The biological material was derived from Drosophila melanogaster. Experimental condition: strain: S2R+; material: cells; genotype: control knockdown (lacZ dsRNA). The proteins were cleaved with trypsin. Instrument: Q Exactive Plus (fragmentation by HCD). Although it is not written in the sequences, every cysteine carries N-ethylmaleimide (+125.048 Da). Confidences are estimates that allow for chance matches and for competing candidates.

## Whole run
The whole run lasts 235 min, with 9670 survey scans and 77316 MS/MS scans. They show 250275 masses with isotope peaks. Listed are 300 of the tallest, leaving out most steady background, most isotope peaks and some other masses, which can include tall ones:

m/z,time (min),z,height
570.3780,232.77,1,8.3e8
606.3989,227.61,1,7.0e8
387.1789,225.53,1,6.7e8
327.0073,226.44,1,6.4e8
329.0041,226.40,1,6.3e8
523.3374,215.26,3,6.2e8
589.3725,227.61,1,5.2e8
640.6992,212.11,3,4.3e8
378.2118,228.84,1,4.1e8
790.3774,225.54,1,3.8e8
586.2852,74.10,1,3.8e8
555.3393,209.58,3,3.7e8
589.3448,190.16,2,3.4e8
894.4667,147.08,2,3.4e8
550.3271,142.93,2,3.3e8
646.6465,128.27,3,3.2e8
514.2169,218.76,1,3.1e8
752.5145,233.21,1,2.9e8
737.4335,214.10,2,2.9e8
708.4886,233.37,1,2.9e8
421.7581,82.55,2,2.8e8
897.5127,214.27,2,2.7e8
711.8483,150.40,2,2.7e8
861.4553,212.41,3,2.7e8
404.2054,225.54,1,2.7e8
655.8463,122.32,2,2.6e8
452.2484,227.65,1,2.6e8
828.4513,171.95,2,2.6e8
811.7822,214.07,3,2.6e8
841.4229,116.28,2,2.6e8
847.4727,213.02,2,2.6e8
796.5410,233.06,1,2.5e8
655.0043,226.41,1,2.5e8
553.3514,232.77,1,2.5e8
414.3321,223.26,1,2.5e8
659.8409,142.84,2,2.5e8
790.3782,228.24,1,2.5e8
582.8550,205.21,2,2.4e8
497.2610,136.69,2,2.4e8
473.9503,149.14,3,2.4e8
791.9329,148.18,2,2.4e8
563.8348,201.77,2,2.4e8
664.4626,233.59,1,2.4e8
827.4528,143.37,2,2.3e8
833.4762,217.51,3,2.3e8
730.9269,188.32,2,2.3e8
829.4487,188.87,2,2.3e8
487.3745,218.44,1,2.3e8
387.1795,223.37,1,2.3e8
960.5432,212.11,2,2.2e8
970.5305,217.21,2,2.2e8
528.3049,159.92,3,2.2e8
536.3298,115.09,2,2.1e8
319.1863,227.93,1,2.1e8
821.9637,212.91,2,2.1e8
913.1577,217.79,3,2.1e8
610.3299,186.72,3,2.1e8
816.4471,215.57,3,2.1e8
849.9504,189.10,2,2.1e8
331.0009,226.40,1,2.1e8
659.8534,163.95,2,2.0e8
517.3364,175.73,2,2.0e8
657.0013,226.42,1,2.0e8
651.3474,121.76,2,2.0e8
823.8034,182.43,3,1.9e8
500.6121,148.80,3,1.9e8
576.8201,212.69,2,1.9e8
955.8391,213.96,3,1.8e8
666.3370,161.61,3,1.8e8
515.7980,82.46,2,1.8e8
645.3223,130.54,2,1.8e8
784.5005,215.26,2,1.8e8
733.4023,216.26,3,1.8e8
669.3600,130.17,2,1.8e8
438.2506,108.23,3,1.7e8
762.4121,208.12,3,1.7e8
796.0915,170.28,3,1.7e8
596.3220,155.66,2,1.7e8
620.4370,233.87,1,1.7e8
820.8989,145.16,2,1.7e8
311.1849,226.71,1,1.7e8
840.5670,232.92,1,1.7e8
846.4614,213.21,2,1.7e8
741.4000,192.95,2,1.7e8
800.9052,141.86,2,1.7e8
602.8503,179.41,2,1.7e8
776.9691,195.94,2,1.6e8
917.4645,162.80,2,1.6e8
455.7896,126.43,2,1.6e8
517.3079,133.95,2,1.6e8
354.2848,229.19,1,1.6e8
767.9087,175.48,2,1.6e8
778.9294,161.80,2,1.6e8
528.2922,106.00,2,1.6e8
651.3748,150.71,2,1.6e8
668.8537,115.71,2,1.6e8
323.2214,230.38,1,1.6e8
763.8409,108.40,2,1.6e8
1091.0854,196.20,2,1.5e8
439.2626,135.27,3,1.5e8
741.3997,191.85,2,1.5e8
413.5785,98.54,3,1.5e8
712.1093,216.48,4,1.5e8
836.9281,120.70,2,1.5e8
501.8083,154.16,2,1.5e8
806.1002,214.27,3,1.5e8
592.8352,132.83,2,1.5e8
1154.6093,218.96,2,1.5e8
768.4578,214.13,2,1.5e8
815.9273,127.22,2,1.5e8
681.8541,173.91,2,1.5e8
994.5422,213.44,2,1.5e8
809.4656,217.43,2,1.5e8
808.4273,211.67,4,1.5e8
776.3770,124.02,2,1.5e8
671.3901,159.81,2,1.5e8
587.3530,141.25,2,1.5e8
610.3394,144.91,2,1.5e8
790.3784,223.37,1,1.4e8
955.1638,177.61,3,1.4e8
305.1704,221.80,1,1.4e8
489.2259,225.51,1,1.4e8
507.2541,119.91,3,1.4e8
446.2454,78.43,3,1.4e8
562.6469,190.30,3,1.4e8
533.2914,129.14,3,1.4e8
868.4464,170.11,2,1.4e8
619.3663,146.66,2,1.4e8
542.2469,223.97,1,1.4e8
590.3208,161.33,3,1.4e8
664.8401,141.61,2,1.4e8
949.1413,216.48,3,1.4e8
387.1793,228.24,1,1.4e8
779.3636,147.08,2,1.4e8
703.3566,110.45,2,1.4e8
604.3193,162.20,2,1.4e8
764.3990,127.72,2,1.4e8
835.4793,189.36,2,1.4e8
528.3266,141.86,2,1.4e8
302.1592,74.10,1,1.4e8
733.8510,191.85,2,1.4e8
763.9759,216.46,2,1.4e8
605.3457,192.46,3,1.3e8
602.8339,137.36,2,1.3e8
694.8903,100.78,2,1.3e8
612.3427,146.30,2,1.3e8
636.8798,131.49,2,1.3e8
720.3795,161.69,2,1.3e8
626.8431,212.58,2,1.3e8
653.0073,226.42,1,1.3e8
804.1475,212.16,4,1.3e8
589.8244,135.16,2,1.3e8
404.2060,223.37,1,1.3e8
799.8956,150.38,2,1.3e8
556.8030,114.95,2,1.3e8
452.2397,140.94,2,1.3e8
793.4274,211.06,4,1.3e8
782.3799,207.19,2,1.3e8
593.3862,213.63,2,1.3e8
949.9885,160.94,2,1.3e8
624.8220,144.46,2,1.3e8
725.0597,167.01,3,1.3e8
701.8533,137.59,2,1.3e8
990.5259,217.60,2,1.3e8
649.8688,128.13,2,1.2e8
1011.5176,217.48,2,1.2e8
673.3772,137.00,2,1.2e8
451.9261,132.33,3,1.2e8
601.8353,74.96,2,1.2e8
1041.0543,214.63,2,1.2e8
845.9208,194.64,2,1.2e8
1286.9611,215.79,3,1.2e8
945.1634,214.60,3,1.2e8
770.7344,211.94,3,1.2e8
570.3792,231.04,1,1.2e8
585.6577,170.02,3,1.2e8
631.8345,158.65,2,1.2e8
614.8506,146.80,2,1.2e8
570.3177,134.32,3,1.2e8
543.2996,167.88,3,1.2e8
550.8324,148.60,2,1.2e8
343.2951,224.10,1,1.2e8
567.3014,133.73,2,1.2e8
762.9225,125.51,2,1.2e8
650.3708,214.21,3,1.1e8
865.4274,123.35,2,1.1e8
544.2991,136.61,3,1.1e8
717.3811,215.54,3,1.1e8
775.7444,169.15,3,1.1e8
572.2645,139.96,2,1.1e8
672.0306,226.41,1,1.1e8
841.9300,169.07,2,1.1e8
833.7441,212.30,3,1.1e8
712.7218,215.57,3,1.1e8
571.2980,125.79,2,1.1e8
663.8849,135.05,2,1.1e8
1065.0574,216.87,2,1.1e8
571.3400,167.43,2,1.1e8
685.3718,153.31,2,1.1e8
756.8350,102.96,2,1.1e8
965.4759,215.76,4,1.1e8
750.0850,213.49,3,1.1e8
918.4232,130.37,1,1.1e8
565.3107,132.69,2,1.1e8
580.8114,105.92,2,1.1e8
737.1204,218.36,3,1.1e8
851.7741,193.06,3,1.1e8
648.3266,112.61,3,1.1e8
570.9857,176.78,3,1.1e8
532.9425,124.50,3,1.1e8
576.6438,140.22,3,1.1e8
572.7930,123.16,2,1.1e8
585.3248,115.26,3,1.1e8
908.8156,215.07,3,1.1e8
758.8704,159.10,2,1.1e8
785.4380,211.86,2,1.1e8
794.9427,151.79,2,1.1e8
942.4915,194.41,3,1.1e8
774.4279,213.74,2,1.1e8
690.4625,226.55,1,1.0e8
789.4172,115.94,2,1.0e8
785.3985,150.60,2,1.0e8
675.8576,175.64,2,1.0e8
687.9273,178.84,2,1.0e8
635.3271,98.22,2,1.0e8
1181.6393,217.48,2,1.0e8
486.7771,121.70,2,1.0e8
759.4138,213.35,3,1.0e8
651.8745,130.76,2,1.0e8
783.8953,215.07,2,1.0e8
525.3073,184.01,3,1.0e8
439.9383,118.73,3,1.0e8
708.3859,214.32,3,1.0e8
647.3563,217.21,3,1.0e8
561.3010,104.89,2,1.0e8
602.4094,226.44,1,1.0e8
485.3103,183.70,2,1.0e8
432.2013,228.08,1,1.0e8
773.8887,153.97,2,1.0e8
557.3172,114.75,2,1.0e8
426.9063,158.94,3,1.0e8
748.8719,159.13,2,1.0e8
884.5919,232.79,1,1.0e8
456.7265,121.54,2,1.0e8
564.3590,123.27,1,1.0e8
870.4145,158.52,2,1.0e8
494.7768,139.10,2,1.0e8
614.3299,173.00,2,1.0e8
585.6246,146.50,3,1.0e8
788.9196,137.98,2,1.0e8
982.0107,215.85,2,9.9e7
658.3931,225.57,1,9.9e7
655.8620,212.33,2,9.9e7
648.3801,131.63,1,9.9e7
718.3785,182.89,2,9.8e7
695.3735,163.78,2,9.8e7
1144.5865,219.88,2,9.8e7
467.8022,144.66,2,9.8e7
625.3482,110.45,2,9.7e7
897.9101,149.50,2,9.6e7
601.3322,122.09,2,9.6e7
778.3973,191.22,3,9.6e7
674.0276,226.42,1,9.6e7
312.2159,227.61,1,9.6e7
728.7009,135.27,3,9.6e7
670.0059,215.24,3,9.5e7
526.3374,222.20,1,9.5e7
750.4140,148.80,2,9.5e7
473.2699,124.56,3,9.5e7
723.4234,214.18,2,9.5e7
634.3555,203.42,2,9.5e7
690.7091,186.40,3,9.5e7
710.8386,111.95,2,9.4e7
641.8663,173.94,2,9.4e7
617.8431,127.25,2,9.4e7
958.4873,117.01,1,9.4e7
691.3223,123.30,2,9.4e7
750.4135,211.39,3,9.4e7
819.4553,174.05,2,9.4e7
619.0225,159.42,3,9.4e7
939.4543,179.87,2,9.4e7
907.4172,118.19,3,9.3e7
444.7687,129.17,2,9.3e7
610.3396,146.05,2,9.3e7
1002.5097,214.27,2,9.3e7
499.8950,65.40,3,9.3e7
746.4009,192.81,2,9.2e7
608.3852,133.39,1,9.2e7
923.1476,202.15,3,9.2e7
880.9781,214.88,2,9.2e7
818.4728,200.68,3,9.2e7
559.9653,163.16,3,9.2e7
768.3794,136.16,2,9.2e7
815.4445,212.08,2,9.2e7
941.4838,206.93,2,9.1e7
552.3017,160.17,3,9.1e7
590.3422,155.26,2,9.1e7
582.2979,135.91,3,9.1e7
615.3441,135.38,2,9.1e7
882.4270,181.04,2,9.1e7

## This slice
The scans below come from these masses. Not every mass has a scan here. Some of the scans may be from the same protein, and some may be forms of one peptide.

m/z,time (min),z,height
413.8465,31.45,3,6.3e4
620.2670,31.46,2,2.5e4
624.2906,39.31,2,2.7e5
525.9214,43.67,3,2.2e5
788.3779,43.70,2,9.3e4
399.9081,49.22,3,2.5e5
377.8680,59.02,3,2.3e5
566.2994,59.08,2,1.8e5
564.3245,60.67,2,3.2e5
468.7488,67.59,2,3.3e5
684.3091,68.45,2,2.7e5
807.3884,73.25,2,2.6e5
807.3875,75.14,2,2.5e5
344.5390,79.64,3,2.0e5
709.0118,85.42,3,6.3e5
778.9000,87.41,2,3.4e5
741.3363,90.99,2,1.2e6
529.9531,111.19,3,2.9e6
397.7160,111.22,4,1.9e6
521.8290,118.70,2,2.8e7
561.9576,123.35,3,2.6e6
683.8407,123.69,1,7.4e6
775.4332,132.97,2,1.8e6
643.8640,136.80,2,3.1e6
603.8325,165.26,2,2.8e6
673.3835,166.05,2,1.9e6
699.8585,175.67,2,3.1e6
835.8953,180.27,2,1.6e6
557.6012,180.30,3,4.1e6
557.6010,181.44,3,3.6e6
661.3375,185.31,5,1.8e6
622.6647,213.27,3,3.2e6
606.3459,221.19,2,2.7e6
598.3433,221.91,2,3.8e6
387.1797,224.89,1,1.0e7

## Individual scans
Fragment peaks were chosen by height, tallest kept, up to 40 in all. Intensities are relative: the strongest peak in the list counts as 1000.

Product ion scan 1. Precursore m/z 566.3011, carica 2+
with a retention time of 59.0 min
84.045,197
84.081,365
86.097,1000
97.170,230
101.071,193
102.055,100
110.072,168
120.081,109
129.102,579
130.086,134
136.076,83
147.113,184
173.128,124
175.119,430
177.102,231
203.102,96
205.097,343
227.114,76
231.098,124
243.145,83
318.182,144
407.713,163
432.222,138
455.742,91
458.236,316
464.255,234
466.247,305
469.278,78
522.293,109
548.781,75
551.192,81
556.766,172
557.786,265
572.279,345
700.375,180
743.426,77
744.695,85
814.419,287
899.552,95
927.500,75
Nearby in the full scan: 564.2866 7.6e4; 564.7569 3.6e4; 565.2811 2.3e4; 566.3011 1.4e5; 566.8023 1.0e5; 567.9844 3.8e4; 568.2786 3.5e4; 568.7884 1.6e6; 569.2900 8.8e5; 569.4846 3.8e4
Peak assignments:
175.12 y1 +R
458.24 y4 +PAD
572.28 y5 +N
700.38 y6 +K
814.42 y7 +N
407.71 y7++
927.50 y8 +L
464.26 y8++
205.10 b2 +GF
318.18 b3 +L
432.22 b4 +N
455.74 y8-NH3++
177.10 a2
557.79 parent-NH3++
243.15 NK internal
84.08 immonium K-NH3
86.10 immonium L/I
120.08 immonium F
Best candidate: GFLNKNPADR
Certainty: 99%

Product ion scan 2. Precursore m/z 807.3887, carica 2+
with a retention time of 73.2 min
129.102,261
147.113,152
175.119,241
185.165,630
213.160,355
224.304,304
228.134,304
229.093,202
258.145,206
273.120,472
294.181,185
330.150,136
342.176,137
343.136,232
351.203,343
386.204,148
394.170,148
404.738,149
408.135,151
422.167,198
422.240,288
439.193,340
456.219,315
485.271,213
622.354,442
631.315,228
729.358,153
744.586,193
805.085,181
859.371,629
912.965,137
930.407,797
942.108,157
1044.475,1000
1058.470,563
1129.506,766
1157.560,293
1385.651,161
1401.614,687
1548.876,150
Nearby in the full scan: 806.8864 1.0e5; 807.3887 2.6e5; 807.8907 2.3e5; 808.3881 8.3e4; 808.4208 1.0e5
Peak assignments:
175.12 y1 +R
631.32 y5
859.37 y6 +C
930.41 y7 +A
1058.47 y8 +Q
1129.51 y9 +A
1401.61 y12 +SGQ
213.16 b2 +LV
485.27 b5 +SGQ
185.17 a2
273.12 SGQ internal
Best candidate: LVSGQAQACAEQQR
Certainty: 99%

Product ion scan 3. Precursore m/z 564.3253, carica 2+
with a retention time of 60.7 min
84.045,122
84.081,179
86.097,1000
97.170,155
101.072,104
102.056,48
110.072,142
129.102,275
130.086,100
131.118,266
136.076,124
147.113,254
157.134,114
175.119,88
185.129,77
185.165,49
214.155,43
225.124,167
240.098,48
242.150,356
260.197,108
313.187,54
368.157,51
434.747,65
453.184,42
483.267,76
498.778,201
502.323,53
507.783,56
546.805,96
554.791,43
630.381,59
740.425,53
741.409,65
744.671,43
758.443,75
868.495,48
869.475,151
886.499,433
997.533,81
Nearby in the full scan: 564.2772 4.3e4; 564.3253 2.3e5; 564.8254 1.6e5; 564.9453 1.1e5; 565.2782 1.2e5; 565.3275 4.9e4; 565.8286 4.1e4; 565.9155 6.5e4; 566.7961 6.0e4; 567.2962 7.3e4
Peak assignments:
147.11 y1 +K
260.20 y2 +I
502.32 y4 +EI
630.38 y5 +Q
758.44 y6 +Q
886.50 y7 +Q
507.78 y8++ +Q
242.15 b2 +LQ
129.10 y1-H2O
130.09 y1-NH3
740.43 y6-H2O
741.41 y6-NH3
868.50 y7-H2O
869.48 y7-NH3
434.75 y7-H2O++
997.53 y8-NH3
498.78 y8-H2O++
225.12 b2-NH3
214.16 a2
84.05 immonium E-H2O
84.08 immonium K-NH3
86.10 immonium L/I
101.07 immonium Q
102.06 immonium E
Best candidate: LQQQQEIIK
Certainty: 99%

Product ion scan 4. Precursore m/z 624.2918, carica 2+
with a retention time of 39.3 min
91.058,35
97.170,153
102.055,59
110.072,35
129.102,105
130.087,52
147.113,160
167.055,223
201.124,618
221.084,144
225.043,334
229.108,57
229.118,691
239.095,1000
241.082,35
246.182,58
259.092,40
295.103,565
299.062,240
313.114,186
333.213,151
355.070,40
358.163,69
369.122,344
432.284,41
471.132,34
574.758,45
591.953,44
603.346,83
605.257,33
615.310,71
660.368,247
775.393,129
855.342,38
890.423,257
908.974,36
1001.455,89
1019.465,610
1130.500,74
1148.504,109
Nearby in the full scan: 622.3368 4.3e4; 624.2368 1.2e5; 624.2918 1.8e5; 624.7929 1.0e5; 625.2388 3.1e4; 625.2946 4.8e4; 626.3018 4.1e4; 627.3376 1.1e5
Peak assignments:
147.11 y1 +K
246.18 y2 +V
333.21 y3 +S
432.28 y4 +V
603.35 y6 +GN
660.37 y7 +G
775.39 y8 +D
890.42 y9 +D
1019.47 y10 +E
1148.50 y11 +E
574.76 y11++
229.12 b2 +VE
358.16 b3 +E
129.10 y1-H2O
130.09 y1-NH3
1001.46 y10-H2O
1130.50 y11-H2O
201.12 a2
241.08 EE-H2O internal
259.09 EE internal
102.06 immonium E
Best candidate: VEEDDGGNVSVK
Certainty: 99%

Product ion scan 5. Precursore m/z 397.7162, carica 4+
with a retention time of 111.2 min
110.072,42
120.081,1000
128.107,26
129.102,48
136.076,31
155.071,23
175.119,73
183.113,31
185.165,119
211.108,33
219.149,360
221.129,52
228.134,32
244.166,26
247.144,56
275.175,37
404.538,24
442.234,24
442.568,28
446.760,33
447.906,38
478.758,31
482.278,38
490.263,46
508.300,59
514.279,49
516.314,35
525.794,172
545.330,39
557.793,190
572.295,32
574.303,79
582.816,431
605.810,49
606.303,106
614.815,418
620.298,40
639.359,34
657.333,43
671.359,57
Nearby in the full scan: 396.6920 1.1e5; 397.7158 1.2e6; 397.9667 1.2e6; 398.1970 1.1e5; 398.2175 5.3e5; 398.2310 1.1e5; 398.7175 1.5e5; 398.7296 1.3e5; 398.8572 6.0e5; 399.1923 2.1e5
Peak assignments:
175.12 y1 +R
572.30 y4 +HLM(ox)
478.76 y7++ +LRD
514.28 y8++ +A
557.79 y9++ +S
614.82 y10++ +N
671.36 y11++ +I
447.91 y11+++
247.14 b2 +FV
508.30 y4-CH4SO
446.76 y7-CH4SO++
482.28 y8-CH4SO++
525.79 y9-CH4SO++
582.82 y10-CH4SO++
605.81 y10-H2O++
606.30 y10-NH3++
639.36 y11-CH4SO++
219.15 a2
228.13 IN internal
110.07 immonium H
120.08 immonium F
Best candidate: FVINSALRDHLM(ox)R
Certainty: 99%

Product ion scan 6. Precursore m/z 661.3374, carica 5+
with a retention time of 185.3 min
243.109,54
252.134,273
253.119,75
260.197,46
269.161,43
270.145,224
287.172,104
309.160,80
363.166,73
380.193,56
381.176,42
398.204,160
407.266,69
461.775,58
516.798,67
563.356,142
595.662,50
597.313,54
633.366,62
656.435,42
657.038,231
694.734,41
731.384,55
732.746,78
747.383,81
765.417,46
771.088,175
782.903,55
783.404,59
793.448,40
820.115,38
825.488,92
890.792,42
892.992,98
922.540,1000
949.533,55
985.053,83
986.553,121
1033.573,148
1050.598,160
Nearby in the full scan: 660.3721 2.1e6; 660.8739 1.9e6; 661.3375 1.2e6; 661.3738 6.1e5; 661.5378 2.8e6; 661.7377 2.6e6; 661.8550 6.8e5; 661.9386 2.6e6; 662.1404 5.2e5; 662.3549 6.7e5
Peak assignments: none made
Best candidate: no confident match

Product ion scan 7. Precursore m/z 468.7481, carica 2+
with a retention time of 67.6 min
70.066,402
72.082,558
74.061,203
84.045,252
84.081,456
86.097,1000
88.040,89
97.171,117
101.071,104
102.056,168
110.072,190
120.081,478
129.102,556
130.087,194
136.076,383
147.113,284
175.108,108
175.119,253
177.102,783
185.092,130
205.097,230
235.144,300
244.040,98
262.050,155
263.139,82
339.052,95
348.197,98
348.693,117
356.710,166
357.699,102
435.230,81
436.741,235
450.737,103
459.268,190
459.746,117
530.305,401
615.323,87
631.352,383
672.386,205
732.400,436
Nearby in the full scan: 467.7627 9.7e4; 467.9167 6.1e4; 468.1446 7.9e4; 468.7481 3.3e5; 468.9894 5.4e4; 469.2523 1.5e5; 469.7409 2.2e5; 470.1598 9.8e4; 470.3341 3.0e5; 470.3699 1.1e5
Peak assignments:
175.12 y1 +R
459.27 y4 +NGL
530.31 y5 +A
631.35 y6 +T
732.40 y7 +T
205.10 b2 +GF
357.70 y7-H2O++
177.10 a2
459.75 parent-H2O++
74.06 immonium T
86.10 immonium L/I
120.08 immonium F
Best candidate: GFTTANGLR
Certainty: 99%

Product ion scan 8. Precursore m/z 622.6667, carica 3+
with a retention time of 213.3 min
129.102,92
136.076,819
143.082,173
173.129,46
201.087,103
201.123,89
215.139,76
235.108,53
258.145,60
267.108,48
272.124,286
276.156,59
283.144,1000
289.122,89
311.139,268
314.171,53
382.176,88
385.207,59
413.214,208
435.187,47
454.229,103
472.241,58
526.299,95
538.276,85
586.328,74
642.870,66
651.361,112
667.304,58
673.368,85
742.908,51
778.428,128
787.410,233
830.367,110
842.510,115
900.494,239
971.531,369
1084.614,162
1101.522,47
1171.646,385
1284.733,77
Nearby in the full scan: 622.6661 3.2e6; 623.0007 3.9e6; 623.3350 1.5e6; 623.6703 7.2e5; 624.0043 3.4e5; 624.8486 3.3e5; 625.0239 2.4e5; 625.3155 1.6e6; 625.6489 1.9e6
Peak assignments:
276.16 y2 +EK
413.21 y3 +H
526.30 y4 +L
673.37 y5 +F
787.41 y6 +N
900.49 y7 +L
971.53 y8 +A
1084.61 y9 +L
1171.65 y10 +S
586.33 y10++
1284.73 y11 +I
642.87 y11++
742.91 y13++ +AE
778.43 y14++ +A
311.14 b2 +FY
382.18 b3 +A
129.10 y1-H2O
258.15 y2-H2O
385.21 y6-H2O++
283.14 a2
143.08 AA internal
173.13 IS-CO internal
201.09 AE internal
201.12 IS internal
235.11 YA internal
267.11 HE internal
272.12 AAE internal
314.17 AEI internal
435.19 YAAE internal
136.08 immonium Y
Best candidate: FYAAEISLALNFLHEK
Certainty: 99%

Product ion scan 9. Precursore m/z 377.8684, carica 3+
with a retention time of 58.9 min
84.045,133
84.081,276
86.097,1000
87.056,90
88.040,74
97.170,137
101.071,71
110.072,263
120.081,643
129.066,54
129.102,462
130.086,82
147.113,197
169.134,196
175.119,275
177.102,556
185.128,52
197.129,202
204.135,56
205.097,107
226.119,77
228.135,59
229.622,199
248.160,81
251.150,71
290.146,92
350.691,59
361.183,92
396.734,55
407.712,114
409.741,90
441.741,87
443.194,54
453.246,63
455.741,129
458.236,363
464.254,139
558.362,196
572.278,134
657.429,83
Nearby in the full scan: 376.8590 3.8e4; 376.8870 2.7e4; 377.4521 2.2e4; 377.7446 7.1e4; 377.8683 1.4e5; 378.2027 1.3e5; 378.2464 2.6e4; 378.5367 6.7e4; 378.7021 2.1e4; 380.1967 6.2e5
The same neutral mass as scan 1, in a different charge state and at about the same time. Shared peaks include scan 1's b2, y1, y4, y5, y7++ and y8++.
Peak assignments:
175.12 y1 +R
290.15 y2 +D
361.18 y3 +A
458.24 y4 +P
229.62 y4++
572.28 y5 +N
350.69 y6++ +K
407.71 y7++ +N
464.25 y8++ +L
205.10 b2 +GF
455.74 y8-NH3++
177.10 a2
228.14 LN internal
84.08 immonium K-NH3
86.10 immonium L/I
87.06 immonium N
88.04 immonium D
120.08 immonium F
Best candidate: GFLNKNPADR
Certainty: 99%

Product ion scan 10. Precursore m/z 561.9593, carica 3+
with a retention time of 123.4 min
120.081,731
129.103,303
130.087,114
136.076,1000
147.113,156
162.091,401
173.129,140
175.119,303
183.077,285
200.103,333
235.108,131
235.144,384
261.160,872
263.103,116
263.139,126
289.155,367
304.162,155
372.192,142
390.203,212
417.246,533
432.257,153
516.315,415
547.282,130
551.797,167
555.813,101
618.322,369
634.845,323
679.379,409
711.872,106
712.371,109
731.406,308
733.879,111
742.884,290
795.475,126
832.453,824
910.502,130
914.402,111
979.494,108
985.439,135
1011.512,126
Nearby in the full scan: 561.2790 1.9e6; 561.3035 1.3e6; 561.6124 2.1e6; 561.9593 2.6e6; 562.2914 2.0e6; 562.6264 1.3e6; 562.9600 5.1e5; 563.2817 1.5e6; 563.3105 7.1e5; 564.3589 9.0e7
Peak assignments:
795.48 y7
910.50 y8 +D
555.81 y10++ +SL
634.85 y12++ +GT
742.88 y14++ +SE
200.10 b2 +AQ
733.88 y14-H2O++
183.08 b2-NH3
Best candidate: AQSEGTSLDALKIDHV
Certainty: 90%

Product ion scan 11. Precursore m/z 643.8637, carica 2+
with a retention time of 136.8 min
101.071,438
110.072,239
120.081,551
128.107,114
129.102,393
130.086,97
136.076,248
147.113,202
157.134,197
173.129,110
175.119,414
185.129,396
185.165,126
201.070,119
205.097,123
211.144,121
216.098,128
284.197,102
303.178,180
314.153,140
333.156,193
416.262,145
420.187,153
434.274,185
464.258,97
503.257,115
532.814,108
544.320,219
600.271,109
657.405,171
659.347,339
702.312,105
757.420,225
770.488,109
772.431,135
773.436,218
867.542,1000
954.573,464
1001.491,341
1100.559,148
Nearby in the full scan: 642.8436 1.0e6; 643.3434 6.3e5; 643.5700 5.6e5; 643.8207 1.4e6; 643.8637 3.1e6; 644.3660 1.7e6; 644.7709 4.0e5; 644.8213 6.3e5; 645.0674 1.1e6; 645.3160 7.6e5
Peak assignments:
175.12 y1 +R
303.18 y2 +Q
416.26 y3 +L
544.32 y4 +Q
657.41 y5 +L
770.49 y6 +L
867.54 y7 +P
434.27 y7++
954.57 y8 +S
205.10 b2 +FG
333.16 b3 +Q
420.19 b4 +S
532.81 y9-H2O++
211.14 PL internal
216.10 QS internal
101.07 immonium Q
120.08 immonium F
Best candidate: FGQSPLLQLQR
Certainty: 99%

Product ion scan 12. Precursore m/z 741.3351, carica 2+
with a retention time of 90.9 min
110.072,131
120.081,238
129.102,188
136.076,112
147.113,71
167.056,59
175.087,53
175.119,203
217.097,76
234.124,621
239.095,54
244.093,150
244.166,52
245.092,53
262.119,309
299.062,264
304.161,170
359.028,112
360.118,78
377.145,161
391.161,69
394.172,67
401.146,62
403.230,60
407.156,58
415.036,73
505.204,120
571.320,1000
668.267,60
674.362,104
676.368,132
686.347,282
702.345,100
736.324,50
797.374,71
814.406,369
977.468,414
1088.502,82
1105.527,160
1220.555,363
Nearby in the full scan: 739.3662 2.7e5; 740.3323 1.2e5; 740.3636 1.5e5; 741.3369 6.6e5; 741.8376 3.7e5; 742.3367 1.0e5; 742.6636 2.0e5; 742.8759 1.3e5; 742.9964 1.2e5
Peak assignments:
175.12 y1 +R
304.16 y2 +E
403.23 y3 +V
571.32 y5 +PA
686.35 y6 +D
814.41 y7 +Q
977.47 y8 +Y
1105.53 y9 +Q
1220.56 y10 +D
262.12 b2 +NF
377.15 b3 +D
505.20 b4 +Q
668.27 b5 +Y
797.37 y7-NH3
1088.50 y9-NH3
245.09 b2-NH3
360.12 b3-NH3
234.12 a2
244.09 DQ internal
391.16 FDQ internal
407.16 DQY internal
120.08 immonium F
136.08 immonium Y
Best candidate: NFDQYQDPAVER
Certainty: 99%

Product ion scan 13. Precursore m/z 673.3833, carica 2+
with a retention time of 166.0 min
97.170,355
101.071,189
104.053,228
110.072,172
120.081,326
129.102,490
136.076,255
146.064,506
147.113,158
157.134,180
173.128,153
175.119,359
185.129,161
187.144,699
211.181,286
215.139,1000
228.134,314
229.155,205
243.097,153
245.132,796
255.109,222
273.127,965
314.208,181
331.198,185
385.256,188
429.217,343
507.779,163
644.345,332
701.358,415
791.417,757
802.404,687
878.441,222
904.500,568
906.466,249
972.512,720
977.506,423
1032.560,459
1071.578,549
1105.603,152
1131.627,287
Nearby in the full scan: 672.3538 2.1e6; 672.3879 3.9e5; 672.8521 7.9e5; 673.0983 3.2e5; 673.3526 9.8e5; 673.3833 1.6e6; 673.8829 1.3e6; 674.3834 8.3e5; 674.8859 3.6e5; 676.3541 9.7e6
Peak assignments:
175.12 y1 +R
644.35 y6
791.42 y7 +F
904.50 y8 +L
1032.56 y9 +Q
1131.63 y10 +V
215.14 b2 +TL
314.21 b3 +V
187.14 a2
228.13 GGL internal
101.07 immonium Q
120.08 immonium F
Best candidate: TLVQLFNGGLQR
Certainty: 99%

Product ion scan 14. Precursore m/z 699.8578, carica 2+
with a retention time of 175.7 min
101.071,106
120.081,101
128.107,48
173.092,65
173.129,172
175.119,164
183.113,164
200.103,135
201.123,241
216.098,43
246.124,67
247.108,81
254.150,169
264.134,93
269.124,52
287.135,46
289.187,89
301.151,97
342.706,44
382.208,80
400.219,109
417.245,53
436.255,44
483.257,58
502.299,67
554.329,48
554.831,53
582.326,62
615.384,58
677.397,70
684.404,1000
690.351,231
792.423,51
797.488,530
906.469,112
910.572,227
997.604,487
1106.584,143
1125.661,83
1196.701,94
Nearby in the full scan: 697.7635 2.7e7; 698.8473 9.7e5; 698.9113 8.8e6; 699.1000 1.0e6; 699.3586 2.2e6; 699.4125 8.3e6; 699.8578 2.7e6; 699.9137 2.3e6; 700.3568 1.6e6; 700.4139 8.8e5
Peak assignments:
175.12 y1 +R
677.40 y5
792.42 y6 +D
906.47 y7 +N
1106.58 y9 +SL
101.07 a1
264.13 a2
690.35 parent-H2O++
120.08 immonium F
Best candidate: QYSLNDFELIR at M+1
Certainty: 90%

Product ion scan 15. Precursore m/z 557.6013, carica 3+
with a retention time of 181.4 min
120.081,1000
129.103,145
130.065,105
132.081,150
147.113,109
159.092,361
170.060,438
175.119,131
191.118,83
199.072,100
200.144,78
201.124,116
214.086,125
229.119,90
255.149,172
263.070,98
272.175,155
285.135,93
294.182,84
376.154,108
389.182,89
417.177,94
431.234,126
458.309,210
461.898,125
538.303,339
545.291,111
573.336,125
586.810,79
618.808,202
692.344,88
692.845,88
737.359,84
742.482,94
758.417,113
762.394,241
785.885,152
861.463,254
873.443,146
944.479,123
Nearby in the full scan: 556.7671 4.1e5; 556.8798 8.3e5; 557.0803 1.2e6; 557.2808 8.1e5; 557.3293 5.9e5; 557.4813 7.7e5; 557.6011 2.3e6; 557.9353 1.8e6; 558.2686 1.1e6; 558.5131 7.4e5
Peak assignments:
147.11 y1 +K
294.18 y2 +F
538.30 y4 +PF
762.39 y6 +SH
861.46 y7 +V
431.23 y7++
545.29 y9++ +DI
618.81 y10++ +M(ox)
692.34 y11++ +F
461.90 y11+++
129.10 y1-H2O
586.81 y10-CH4SO++
199.07 b2-H2O
417.18 b4-H2O
201.12 DI-CO internal
229.12 DI internal
263.07 M(ox)D internal
376.15 M(ox)DI internal
120.08 immonium F
692.85 y11++ M+1
Best candidate: ESAFM(ox)DIVSHPFFK
Certainty: 99%
Probable co-eluting peptide: WLGTLFHFAHPASSFHADNADAVLR (5+, m/z 556.88): y1 175.12, y4 458.31, y5 573.34, y7 758.42, y8 873.44, y9 944.48

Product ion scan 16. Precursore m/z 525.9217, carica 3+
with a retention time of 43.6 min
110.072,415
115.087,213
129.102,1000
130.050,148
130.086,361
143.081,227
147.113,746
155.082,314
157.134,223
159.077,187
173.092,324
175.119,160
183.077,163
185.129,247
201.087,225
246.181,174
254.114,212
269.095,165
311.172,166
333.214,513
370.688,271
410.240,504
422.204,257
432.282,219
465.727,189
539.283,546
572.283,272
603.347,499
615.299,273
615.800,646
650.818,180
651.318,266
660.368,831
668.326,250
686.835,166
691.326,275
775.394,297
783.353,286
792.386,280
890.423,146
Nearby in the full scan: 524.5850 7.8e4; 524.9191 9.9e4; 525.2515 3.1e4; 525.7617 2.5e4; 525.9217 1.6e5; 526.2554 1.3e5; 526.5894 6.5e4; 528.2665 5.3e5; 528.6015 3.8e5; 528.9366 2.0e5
Compared with scan 4, this peptide measures about 328.17 Da heavier. Shared peaks include scan 4's y1, y2, y3, y4, y6, y7, y8 and y9.
Peak assignments:
147.11 y1 +K
246.18 y2 +V
333.21 y3 +S
432.28 y4 +V
603.35 y6 +GN
660.37 y7 +G
775.39 y8 +D
890.42 y9 +D
201.09 b2 +EA
129.10 y1-H2O
130.09 y1-NH3
183.08 b2-H2O
311.17 b3-H2O
410.24 b4-H2O
539.28 b5-H2O
668.33 b6-H2O
783.35 b7-H2O
173.09 a2
Best candidate: EAKVEEDDGGNVSVK
Certainty: 99%

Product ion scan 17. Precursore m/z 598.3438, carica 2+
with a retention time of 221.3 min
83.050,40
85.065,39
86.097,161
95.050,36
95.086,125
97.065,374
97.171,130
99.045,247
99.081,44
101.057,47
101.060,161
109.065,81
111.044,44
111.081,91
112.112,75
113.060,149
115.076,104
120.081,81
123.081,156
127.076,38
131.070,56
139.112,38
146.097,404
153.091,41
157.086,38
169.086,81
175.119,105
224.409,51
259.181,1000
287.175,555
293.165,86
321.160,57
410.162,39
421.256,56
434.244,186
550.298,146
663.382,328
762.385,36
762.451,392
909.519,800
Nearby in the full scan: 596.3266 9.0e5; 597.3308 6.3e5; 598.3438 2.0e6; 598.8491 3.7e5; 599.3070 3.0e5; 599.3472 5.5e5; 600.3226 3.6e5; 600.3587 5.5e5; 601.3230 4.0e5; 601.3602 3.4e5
Peak assignments:
175.12 y1 +R
421.26 y3 +FV
550.30 y4 +E
663.38 y5 +I
762.45 y6 +V
909.52 y7 +F
287.18 b2 +(+26)-LF
434.24 b3 +F
112.11 a1
259.18 a2
86.10 immonium L/I
120.08 immonium F
Best candidate: (+26)-LFFVIEFVR
Certainty: 80%

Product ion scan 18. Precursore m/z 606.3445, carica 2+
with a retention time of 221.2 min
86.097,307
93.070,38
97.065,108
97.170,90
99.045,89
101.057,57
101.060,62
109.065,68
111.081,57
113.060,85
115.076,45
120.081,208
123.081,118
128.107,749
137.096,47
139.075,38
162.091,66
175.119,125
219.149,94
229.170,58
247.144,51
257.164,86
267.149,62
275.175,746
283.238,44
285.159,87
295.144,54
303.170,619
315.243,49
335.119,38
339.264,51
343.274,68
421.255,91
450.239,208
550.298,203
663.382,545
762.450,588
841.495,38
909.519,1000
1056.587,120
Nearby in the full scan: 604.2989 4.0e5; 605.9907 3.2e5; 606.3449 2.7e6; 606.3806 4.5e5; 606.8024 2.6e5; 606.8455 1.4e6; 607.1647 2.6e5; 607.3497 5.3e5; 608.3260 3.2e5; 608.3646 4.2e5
Peak assignments:
175.12 y1 +R
421.26 y3 +FV
550.30 y4 +E
663.38 y5 +I
762.45 y6 +V
909.52 y7 +F
1056.59 y8 +F
303.17 b2 +(ac)-LF
450.24 b3 +F
257.16 y2-NH3
285.16 b2-H2O
128.11 a1
275.18 a2
219.15 FV-CO internal
247.14 FV internal
267.15 FF-CO internal
295.14 FF internal
86.10 immonium L/I
120.08 immonium F
Best candidate: (ac)-LFFVIEFVR
Certainty: 85%

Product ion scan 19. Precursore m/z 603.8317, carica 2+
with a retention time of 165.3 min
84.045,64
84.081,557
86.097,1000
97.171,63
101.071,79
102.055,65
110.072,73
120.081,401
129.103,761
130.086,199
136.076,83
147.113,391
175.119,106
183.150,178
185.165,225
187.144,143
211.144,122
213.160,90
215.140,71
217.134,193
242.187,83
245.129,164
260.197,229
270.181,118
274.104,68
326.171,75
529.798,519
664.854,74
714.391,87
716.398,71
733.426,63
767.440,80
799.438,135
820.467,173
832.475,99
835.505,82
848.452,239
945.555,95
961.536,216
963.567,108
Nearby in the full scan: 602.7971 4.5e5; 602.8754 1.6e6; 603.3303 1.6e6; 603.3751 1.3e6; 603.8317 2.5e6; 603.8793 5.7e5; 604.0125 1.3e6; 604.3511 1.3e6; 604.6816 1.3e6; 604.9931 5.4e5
Peak assignments:
147.11 y1 +K
260.20 y2 +I
733.43 y6
848.45 y7 +D
961.54 y8 +L
529.80 y9++ +P
245.13 b2 +FP
129.10 y1-H2O
130.09 y1-NH3
242.19 y2-H2O
716.40 y6-NH3
217.13 a2
183.15 PL-CO internal
187.14 TI-CO internal
211.14 PL internal
215.14 TI internal
326.17 PLD internal
84.05 immonium Q-NH3
84.08 immonium K-NH3
86.10 immonium L/I
101.07 immonium Q
120.08 immonium F
Best candidate: FPLDQPFTIK at M+1
Certainty: 99%

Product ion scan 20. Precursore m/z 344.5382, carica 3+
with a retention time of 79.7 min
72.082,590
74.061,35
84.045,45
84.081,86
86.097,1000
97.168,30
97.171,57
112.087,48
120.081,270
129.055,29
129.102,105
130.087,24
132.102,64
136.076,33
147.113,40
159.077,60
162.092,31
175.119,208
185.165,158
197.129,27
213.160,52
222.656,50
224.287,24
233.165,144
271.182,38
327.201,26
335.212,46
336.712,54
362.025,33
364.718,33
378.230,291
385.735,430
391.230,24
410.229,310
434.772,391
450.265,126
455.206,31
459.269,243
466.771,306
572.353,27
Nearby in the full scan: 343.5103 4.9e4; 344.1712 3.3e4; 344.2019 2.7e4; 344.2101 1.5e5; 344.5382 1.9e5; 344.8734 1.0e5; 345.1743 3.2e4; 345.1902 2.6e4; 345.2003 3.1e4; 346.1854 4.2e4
Peak assignments:
175.12 y1 +R
222.66 y3++ +LR
336.71 y5++ +VE
410.23 y6++ +M(ox)
466.77 y7++ +L
213.16 b2 +VL
378.23 y6-CH4SO++
434.77 y7-CH4SO++
185.17 a2
72.08 immonium V
84.05 immonium E-H2O
86.10 immonium L/I
112.09 immonium R-NH3
Best candidate: VLM(ox)VELRR
Certainty: 85%

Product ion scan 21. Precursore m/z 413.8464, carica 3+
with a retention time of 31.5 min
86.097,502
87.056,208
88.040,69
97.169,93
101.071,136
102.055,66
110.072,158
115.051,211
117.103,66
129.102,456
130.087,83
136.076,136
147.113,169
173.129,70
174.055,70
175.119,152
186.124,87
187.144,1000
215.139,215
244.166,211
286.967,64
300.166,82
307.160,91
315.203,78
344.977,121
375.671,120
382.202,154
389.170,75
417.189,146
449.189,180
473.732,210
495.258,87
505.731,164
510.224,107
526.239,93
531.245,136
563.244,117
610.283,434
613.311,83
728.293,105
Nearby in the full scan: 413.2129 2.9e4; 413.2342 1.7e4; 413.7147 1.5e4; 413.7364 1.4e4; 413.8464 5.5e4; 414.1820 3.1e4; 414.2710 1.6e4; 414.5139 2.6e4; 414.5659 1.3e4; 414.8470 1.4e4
Peak assignments:
175.12 y1 +R
375.67 y5++
449.19 y6++ +M(ox)
505.73 y7++ +L
563.24 y8++ +D
115.05 b2 +GG
417.19 y6-CH4SO++
473.73 y7-CH4SO++
531.25 y8-CH4SO++
87.06 a2
86.10 immonium L/I
88.04 immonium D
101.07 immonium Q
110.07 immonium H
136.08 immonium Y
Best candidate: GGDLM(ox)YHM(ox)QR
Certainty: 99%

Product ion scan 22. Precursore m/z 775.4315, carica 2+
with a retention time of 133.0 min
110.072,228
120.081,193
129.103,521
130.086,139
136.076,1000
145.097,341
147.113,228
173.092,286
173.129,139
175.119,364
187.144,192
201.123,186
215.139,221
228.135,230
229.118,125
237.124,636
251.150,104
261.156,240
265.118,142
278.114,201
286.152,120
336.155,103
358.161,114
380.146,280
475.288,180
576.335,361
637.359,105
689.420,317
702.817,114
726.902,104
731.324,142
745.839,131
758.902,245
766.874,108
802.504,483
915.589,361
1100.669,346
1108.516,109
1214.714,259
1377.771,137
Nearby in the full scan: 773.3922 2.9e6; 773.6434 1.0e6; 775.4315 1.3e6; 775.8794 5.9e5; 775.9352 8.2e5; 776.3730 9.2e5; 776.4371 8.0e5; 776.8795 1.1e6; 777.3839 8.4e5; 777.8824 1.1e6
Peak assignments:
147.11 y1 +K
261.16 y2 +N
475.29 y4 +TI
576.34 y5 +T
689.42 y6 +I
802.50 y7 +I
915.59 y8 +I
1100.67 y10 +GQ
1214.71 y11 +N
1377.77 y12 +Y
173.09 b2 +TA
336.16 b3 +Y
129.10 y1-H2O
130.09 y1-NH3
145.10 a2
187.14 IT-CO internal
215.14 IT internal
228.14 IN internal
278.11 YN internal
136.08 immonium Y
Best candidate: TAYNGQIIITTINK
Certainty: 99%

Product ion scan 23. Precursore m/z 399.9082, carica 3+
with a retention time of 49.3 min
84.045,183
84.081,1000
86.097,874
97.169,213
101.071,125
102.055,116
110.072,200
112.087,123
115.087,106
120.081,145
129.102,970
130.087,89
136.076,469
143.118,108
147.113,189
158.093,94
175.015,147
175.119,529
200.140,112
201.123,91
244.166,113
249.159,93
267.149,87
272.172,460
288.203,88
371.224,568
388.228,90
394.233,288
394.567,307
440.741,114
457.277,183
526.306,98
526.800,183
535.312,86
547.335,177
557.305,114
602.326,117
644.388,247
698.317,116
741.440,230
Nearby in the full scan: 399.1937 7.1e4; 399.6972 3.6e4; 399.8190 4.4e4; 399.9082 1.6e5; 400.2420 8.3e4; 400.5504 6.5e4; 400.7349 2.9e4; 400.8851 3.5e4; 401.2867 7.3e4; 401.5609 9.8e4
Peak assignments:
175.12 y1 +R
272.17 y2 +P
547.34 y4 +FK
644.39 y5 +P
741.44 y6 +P
371.22 y6++
535.31 y9++ +QVT
457.28 b4
158.09 y1-NH3
526.31 y9-H2O++
526.80 y9-NH3++
120.08 b2-H2O++
394.23 parent-NH3+++
84.05 immonium Q-NH3
84.08 immonium K-NH3
101.07 immonium Q
112.09 immonium R-NH3
394.57 parent-NH3+++ M+1
Best candidate: KQVTPPFKPR
Certainty: 99%

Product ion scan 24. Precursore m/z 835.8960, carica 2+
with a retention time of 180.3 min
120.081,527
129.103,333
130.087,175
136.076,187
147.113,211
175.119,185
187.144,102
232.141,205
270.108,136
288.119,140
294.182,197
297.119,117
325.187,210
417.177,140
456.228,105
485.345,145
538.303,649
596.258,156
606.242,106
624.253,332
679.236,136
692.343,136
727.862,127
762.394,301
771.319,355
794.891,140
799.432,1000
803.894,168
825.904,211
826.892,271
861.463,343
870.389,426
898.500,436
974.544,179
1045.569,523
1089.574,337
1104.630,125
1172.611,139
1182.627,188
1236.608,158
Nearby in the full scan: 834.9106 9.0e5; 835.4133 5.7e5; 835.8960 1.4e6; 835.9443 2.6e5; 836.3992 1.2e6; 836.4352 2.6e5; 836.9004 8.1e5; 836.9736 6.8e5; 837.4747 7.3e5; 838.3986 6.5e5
Same neutral mass as scan 15, in a different charge state. Shared peaks include scan 15's y1, y2, y4, y6, y7 and y11++.
Peak assignments:
147.11 y1 +K
294.18 y2 +F
538.30 y4 +PF
762.39 y6 +SH
861.46 y7 +V
974.54 y8 +I
1089.57 y9 +D
1236.61 y10 +M(ox)
692.34 y11++ +F
727.86 y12++ +A
288.12 b3 +ESA
129.10 y1-H2O
130.09 y1-NH3
1172.61 y10-CH4SO
270.11 b3-H2O
417.18 b4-H2O
679.24 b6-H2O
803.89 parent-CH4SO++
826.89 parent-H2O++
120.08 immonium F
Best candidate: ESAFM(ox)DIVSHPFFK
Certainty: 99%

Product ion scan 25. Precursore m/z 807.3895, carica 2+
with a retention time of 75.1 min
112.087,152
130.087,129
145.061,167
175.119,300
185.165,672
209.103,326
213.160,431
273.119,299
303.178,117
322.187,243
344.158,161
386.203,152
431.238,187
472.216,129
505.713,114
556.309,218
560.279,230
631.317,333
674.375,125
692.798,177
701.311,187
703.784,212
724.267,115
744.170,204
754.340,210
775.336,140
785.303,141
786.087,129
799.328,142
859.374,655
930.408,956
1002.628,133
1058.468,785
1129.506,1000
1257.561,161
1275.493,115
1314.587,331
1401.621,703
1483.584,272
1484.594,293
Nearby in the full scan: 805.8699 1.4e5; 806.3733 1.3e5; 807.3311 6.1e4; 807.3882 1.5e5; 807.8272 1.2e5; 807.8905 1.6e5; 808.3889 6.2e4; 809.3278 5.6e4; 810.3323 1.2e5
Same precursor as scan 2, but 2 min later. Shared peaks include that scan's b2, y1, y5, y6, y7, y8, y9 and y12.
Peak assignments:
175.12 y1 +R
303.18 y2 +Q
431.24 y3 +Q
560.28 y4 +E
631.32 y5 +A
859.37 y6 +C
930.41 y7 +A
1058.47 y8 +Q
1129.51 y9 +A
1257.56 y10 +Q
1314.59 y11 +G
1401.62 y12 +S
701.31 y12++
213.16 b2 +LV
556.31 b6
692.80 y12-NH3++
185.17 a2
145.06 SG internal
273.12 SGQ internal
344.16 SGQA internal
112.09 immonium R-NH3
Best candidate: LVSGQAQACAEQQR
Certainty: 99%

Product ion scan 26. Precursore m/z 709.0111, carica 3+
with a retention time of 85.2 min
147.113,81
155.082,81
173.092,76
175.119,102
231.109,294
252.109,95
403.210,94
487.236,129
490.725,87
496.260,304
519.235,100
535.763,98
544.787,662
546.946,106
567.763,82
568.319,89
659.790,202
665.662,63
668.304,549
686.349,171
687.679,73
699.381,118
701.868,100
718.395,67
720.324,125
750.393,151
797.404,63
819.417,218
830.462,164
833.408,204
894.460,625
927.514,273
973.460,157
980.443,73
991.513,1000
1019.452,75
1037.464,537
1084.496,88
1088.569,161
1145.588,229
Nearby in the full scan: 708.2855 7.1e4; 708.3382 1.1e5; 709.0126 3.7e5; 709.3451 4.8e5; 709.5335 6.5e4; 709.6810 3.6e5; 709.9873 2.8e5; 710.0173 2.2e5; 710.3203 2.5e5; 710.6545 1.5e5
Peak assignments: none made
Best candidate: unknown

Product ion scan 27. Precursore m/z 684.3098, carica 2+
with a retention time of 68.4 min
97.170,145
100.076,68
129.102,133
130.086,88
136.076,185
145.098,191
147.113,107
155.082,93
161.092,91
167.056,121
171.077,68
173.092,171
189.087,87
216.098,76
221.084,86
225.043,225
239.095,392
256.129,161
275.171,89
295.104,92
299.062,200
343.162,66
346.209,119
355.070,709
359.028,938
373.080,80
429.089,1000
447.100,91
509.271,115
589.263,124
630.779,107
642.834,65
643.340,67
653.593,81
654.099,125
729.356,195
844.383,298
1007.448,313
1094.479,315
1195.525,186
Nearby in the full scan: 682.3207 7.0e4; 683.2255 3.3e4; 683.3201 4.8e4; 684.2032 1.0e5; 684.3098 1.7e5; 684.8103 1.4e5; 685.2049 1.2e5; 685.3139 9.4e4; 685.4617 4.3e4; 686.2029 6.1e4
Peak assignments:
147.11 y1 +K
275.17 y2 +Q
346.21 y3 +A
509.27 y4 +Y
729.36 y6 +GY
844.38 y7 +D
1007.45 y8 +Y
1094.48 y9 +S
1195.53 y10 +T
173.09 b2 +AT
129.10 y1-H2O
130.09 y1-NH3
589.26 y10-H2O++
155.08 b2-H2O
256.13 b3-H2O
343.16 b4-H2O
145.10 a2
136.08 immonium Y
Best candidate: ATTSYDGYYAQK
Certainty: 99%

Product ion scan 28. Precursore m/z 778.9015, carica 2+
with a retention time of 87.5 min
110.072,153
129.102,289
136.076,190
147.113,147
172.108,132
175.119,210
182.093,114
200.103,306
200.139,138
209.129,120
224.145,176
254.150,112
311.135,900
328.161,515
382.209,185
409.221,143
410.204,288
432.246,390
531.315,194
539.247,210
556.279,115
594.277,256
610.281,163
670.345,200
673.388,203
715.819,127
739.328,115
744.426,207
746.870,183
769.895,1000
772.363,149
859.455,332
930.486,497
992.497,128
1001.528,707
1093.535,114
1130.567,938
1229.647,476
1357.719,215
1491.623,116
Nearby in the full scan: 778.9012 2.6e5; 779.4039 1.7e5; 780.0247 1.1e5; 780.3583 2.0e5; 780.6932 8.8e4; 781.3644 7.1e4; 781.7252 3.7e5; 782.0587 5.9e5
Peak assignments:
147.11 y1 +K
432.25 y4 +GVE
531.32 y5 +V
673.39 y7 +AA
744.43 y8 +A
859.46 y9 +D
930.49 y10 +A
1001.53 y11 +A
1130.57 y12 +E
1229.65 y13 +V
200.10 b2 +QA
328.16 b3 +Q
556.28 b5 +VE
129.10 y1-H2O
670.35 y14-H2O++
182.09 b2-H2O
311.14 b3-NH3
409.22 b4-H2O
410.20 b4-NH3
539.25 b5-NH3
610.28 b6-NH3
172.11 a2
769.90 parent-H2O++
Best candidate: QAQVEAADAAAVGVEK
Certainty: 99%

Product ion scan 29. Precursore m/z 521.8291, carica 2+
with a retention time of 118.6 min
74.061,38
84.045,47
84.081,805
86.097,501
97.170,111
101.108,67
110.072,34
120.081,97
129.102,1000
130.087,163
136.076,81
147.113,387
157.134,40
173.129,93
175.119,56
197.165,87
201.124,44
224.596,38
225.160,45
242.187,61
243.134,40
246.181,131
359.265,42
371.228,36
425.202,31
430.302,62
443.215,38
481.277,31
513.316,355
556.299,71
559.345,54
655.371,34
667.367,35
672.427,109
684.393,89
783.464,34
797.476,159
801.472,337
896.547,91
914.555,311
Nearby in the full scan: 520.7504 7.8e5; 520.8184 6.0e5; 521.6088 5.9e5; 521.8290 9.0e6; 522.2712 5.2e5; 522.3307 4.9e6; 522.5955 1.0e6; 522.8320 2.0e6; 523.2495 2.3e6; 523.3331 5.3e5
Peak assignments: none made
Best candidate: no reliable match

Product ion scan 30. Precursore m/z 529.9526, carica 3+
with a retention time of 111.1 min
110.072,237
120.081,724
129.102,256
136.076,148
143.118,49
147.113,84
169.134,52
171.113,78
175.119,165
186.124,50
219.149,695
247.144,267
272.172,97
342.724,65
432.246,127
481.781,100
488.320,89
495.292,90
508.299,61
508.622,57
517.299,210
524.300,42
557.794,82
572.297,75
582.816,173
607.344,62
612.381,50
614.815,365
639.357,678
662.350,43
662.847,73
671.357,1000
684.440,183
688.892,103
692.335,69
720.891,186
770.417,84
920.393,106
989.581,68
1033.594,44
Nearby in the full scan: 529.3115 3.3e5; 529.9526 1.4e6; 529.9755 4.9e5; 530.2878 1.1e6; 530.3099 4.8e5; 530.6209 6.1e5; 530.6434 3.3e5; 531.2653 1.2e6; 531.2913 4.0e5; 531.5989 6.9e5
The same neutral mass as scan 5, at another charge and at about the same time. Shared peaks include scan 5's b2, y1, y4, y9++, y10++ and y11++.
Peak assignments:
175.12 y1 +R
572.30 y4 +HLM(ox)
557.79 y9++
614.82 y10++ +N
671.36 y11++ +I
720.89 y12++ +V
247.14 b2 +FV
508.30 y4-CH4SO
582.82 y10-CH4SO++
639.36 y11-CH4SO++
662.35 y11-H2O++
662.85 y11-NH3++
688.89 y12-CH4SO++
219.15 a2
508.62 parent-CH4SO+++
110.07 immonium H
120.08 immonium F
Best candidate: FVINSALRDHLM(ox)R
Certainty: 99%

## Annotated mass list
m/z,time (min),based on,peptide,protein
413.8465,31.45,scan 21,GGDLM(ox)YHM(ox)QR,aPKC
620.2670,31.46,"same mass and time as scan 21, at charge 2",GGDLM(ox)YHM(ox)QR,aPKC
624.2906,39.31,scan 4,VEEDDGGNVSVK,D19A
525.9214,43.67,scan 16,EAKVEEDDGGNVSVK,D19A
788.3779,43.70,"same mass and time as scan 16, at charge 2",EAKVEEDDGGNVSVK,D19A
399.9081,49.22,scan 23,KQVTPPFKPR,aPKC
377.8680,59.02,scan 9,GFLNKNPADR,aPKC
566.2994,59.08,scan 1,GFLNKNPADR,aPKC
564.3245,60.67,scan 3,LQQQQEIIK,D19A
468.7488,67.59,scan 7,GFTTANGLR,D19A
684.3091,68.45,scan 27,ATTSYDGYYAQK,D19A
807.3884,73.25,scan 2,LVSGQAQACAEQQR,BcDNA.LD23876 (Q9Y0Z1)
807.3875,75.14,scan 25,LVSGQAQACAEQQR,BcDNA.LD23876 (Q9Y0Z1)
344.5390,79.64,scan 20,VLM(ox)VELRR,aPKC
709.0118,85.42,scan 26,unassigned,-
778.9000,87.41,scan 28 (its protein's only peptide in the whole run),QAQVEAADAAAVGVEK,Ncoa6 (rests on one peptide)
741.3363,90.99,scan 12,NFDQYQDPAVER,D19A
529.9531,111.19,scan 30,FVINSALRDHLM(ox)R,D19A
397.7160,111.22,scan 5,FVINSALRDHLM(ox)R,D19A
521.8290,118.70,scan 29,unassigned,-
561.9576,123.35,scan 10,AQSEGTSLDALKIDHV,D19A
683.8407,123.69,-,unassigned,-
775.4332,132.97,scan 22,TAYNGQIIITTINK,aPKC
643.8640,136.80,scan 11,FGQSPLLQLQR,BcDNA.LD23876 (Q9Y0Z1)
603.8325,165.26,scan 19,FPLDQPFTIK at M+1,aPKC
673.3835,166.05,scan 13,TLVQLFNGGLQR,BcDNA.LD23876 (Q9Y0Z1)
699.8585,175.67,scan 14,QYSLNDFELIR at M+1,aPKC
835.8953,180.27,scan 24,ESAFM(ox)DIVSHPFFK,aPKC
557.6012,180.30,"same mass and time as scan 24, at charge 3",ESAFM(ox)DIVSHPFFK,aPKC
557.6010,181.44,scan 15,ESAFM(ox)DIVSHPFFK,aPKC
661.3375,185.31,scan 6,unassigned,-
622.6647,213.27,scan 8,FYAAEISLALNFLHEK,aPKC
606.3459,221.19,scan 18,(ac)-LFFVIEFVR,aPKC
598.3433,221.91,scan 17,(+26)-LFFVIEFVR (uncertain),"aPKC, if the peptide is right"
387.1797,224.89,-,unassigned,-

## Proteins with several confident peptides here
- Scans 1, 8, 9, 14, 15, 18, 19, 20, 21, 22, 23 and 24: 10 peptides of Atypical protein kinase C (aPKC, A1Z9X0). These scans cover residues 35-48, 65-74, 258-268, 278-285, 338-356, 367-382, 505-514, 520-533 and 543-552 of its 606 residues. Scan 17 may belong here too.
- Scans 2, 11, 13 and 25: 3 peptides of BcDNA.LD23876 (Dmel\CG11970, Q9Y0Z1). These scans cover residues 155-191 of its 1658 residues.
- Scans 3, 4, 5, 7, 10, 12, 16, 27 and 30: 8 peptides of D19A protein (D19A, O18401). These scans cover residues 152-166, 316-324, 413-425, 759-770 and 809-845 of its 845 residues.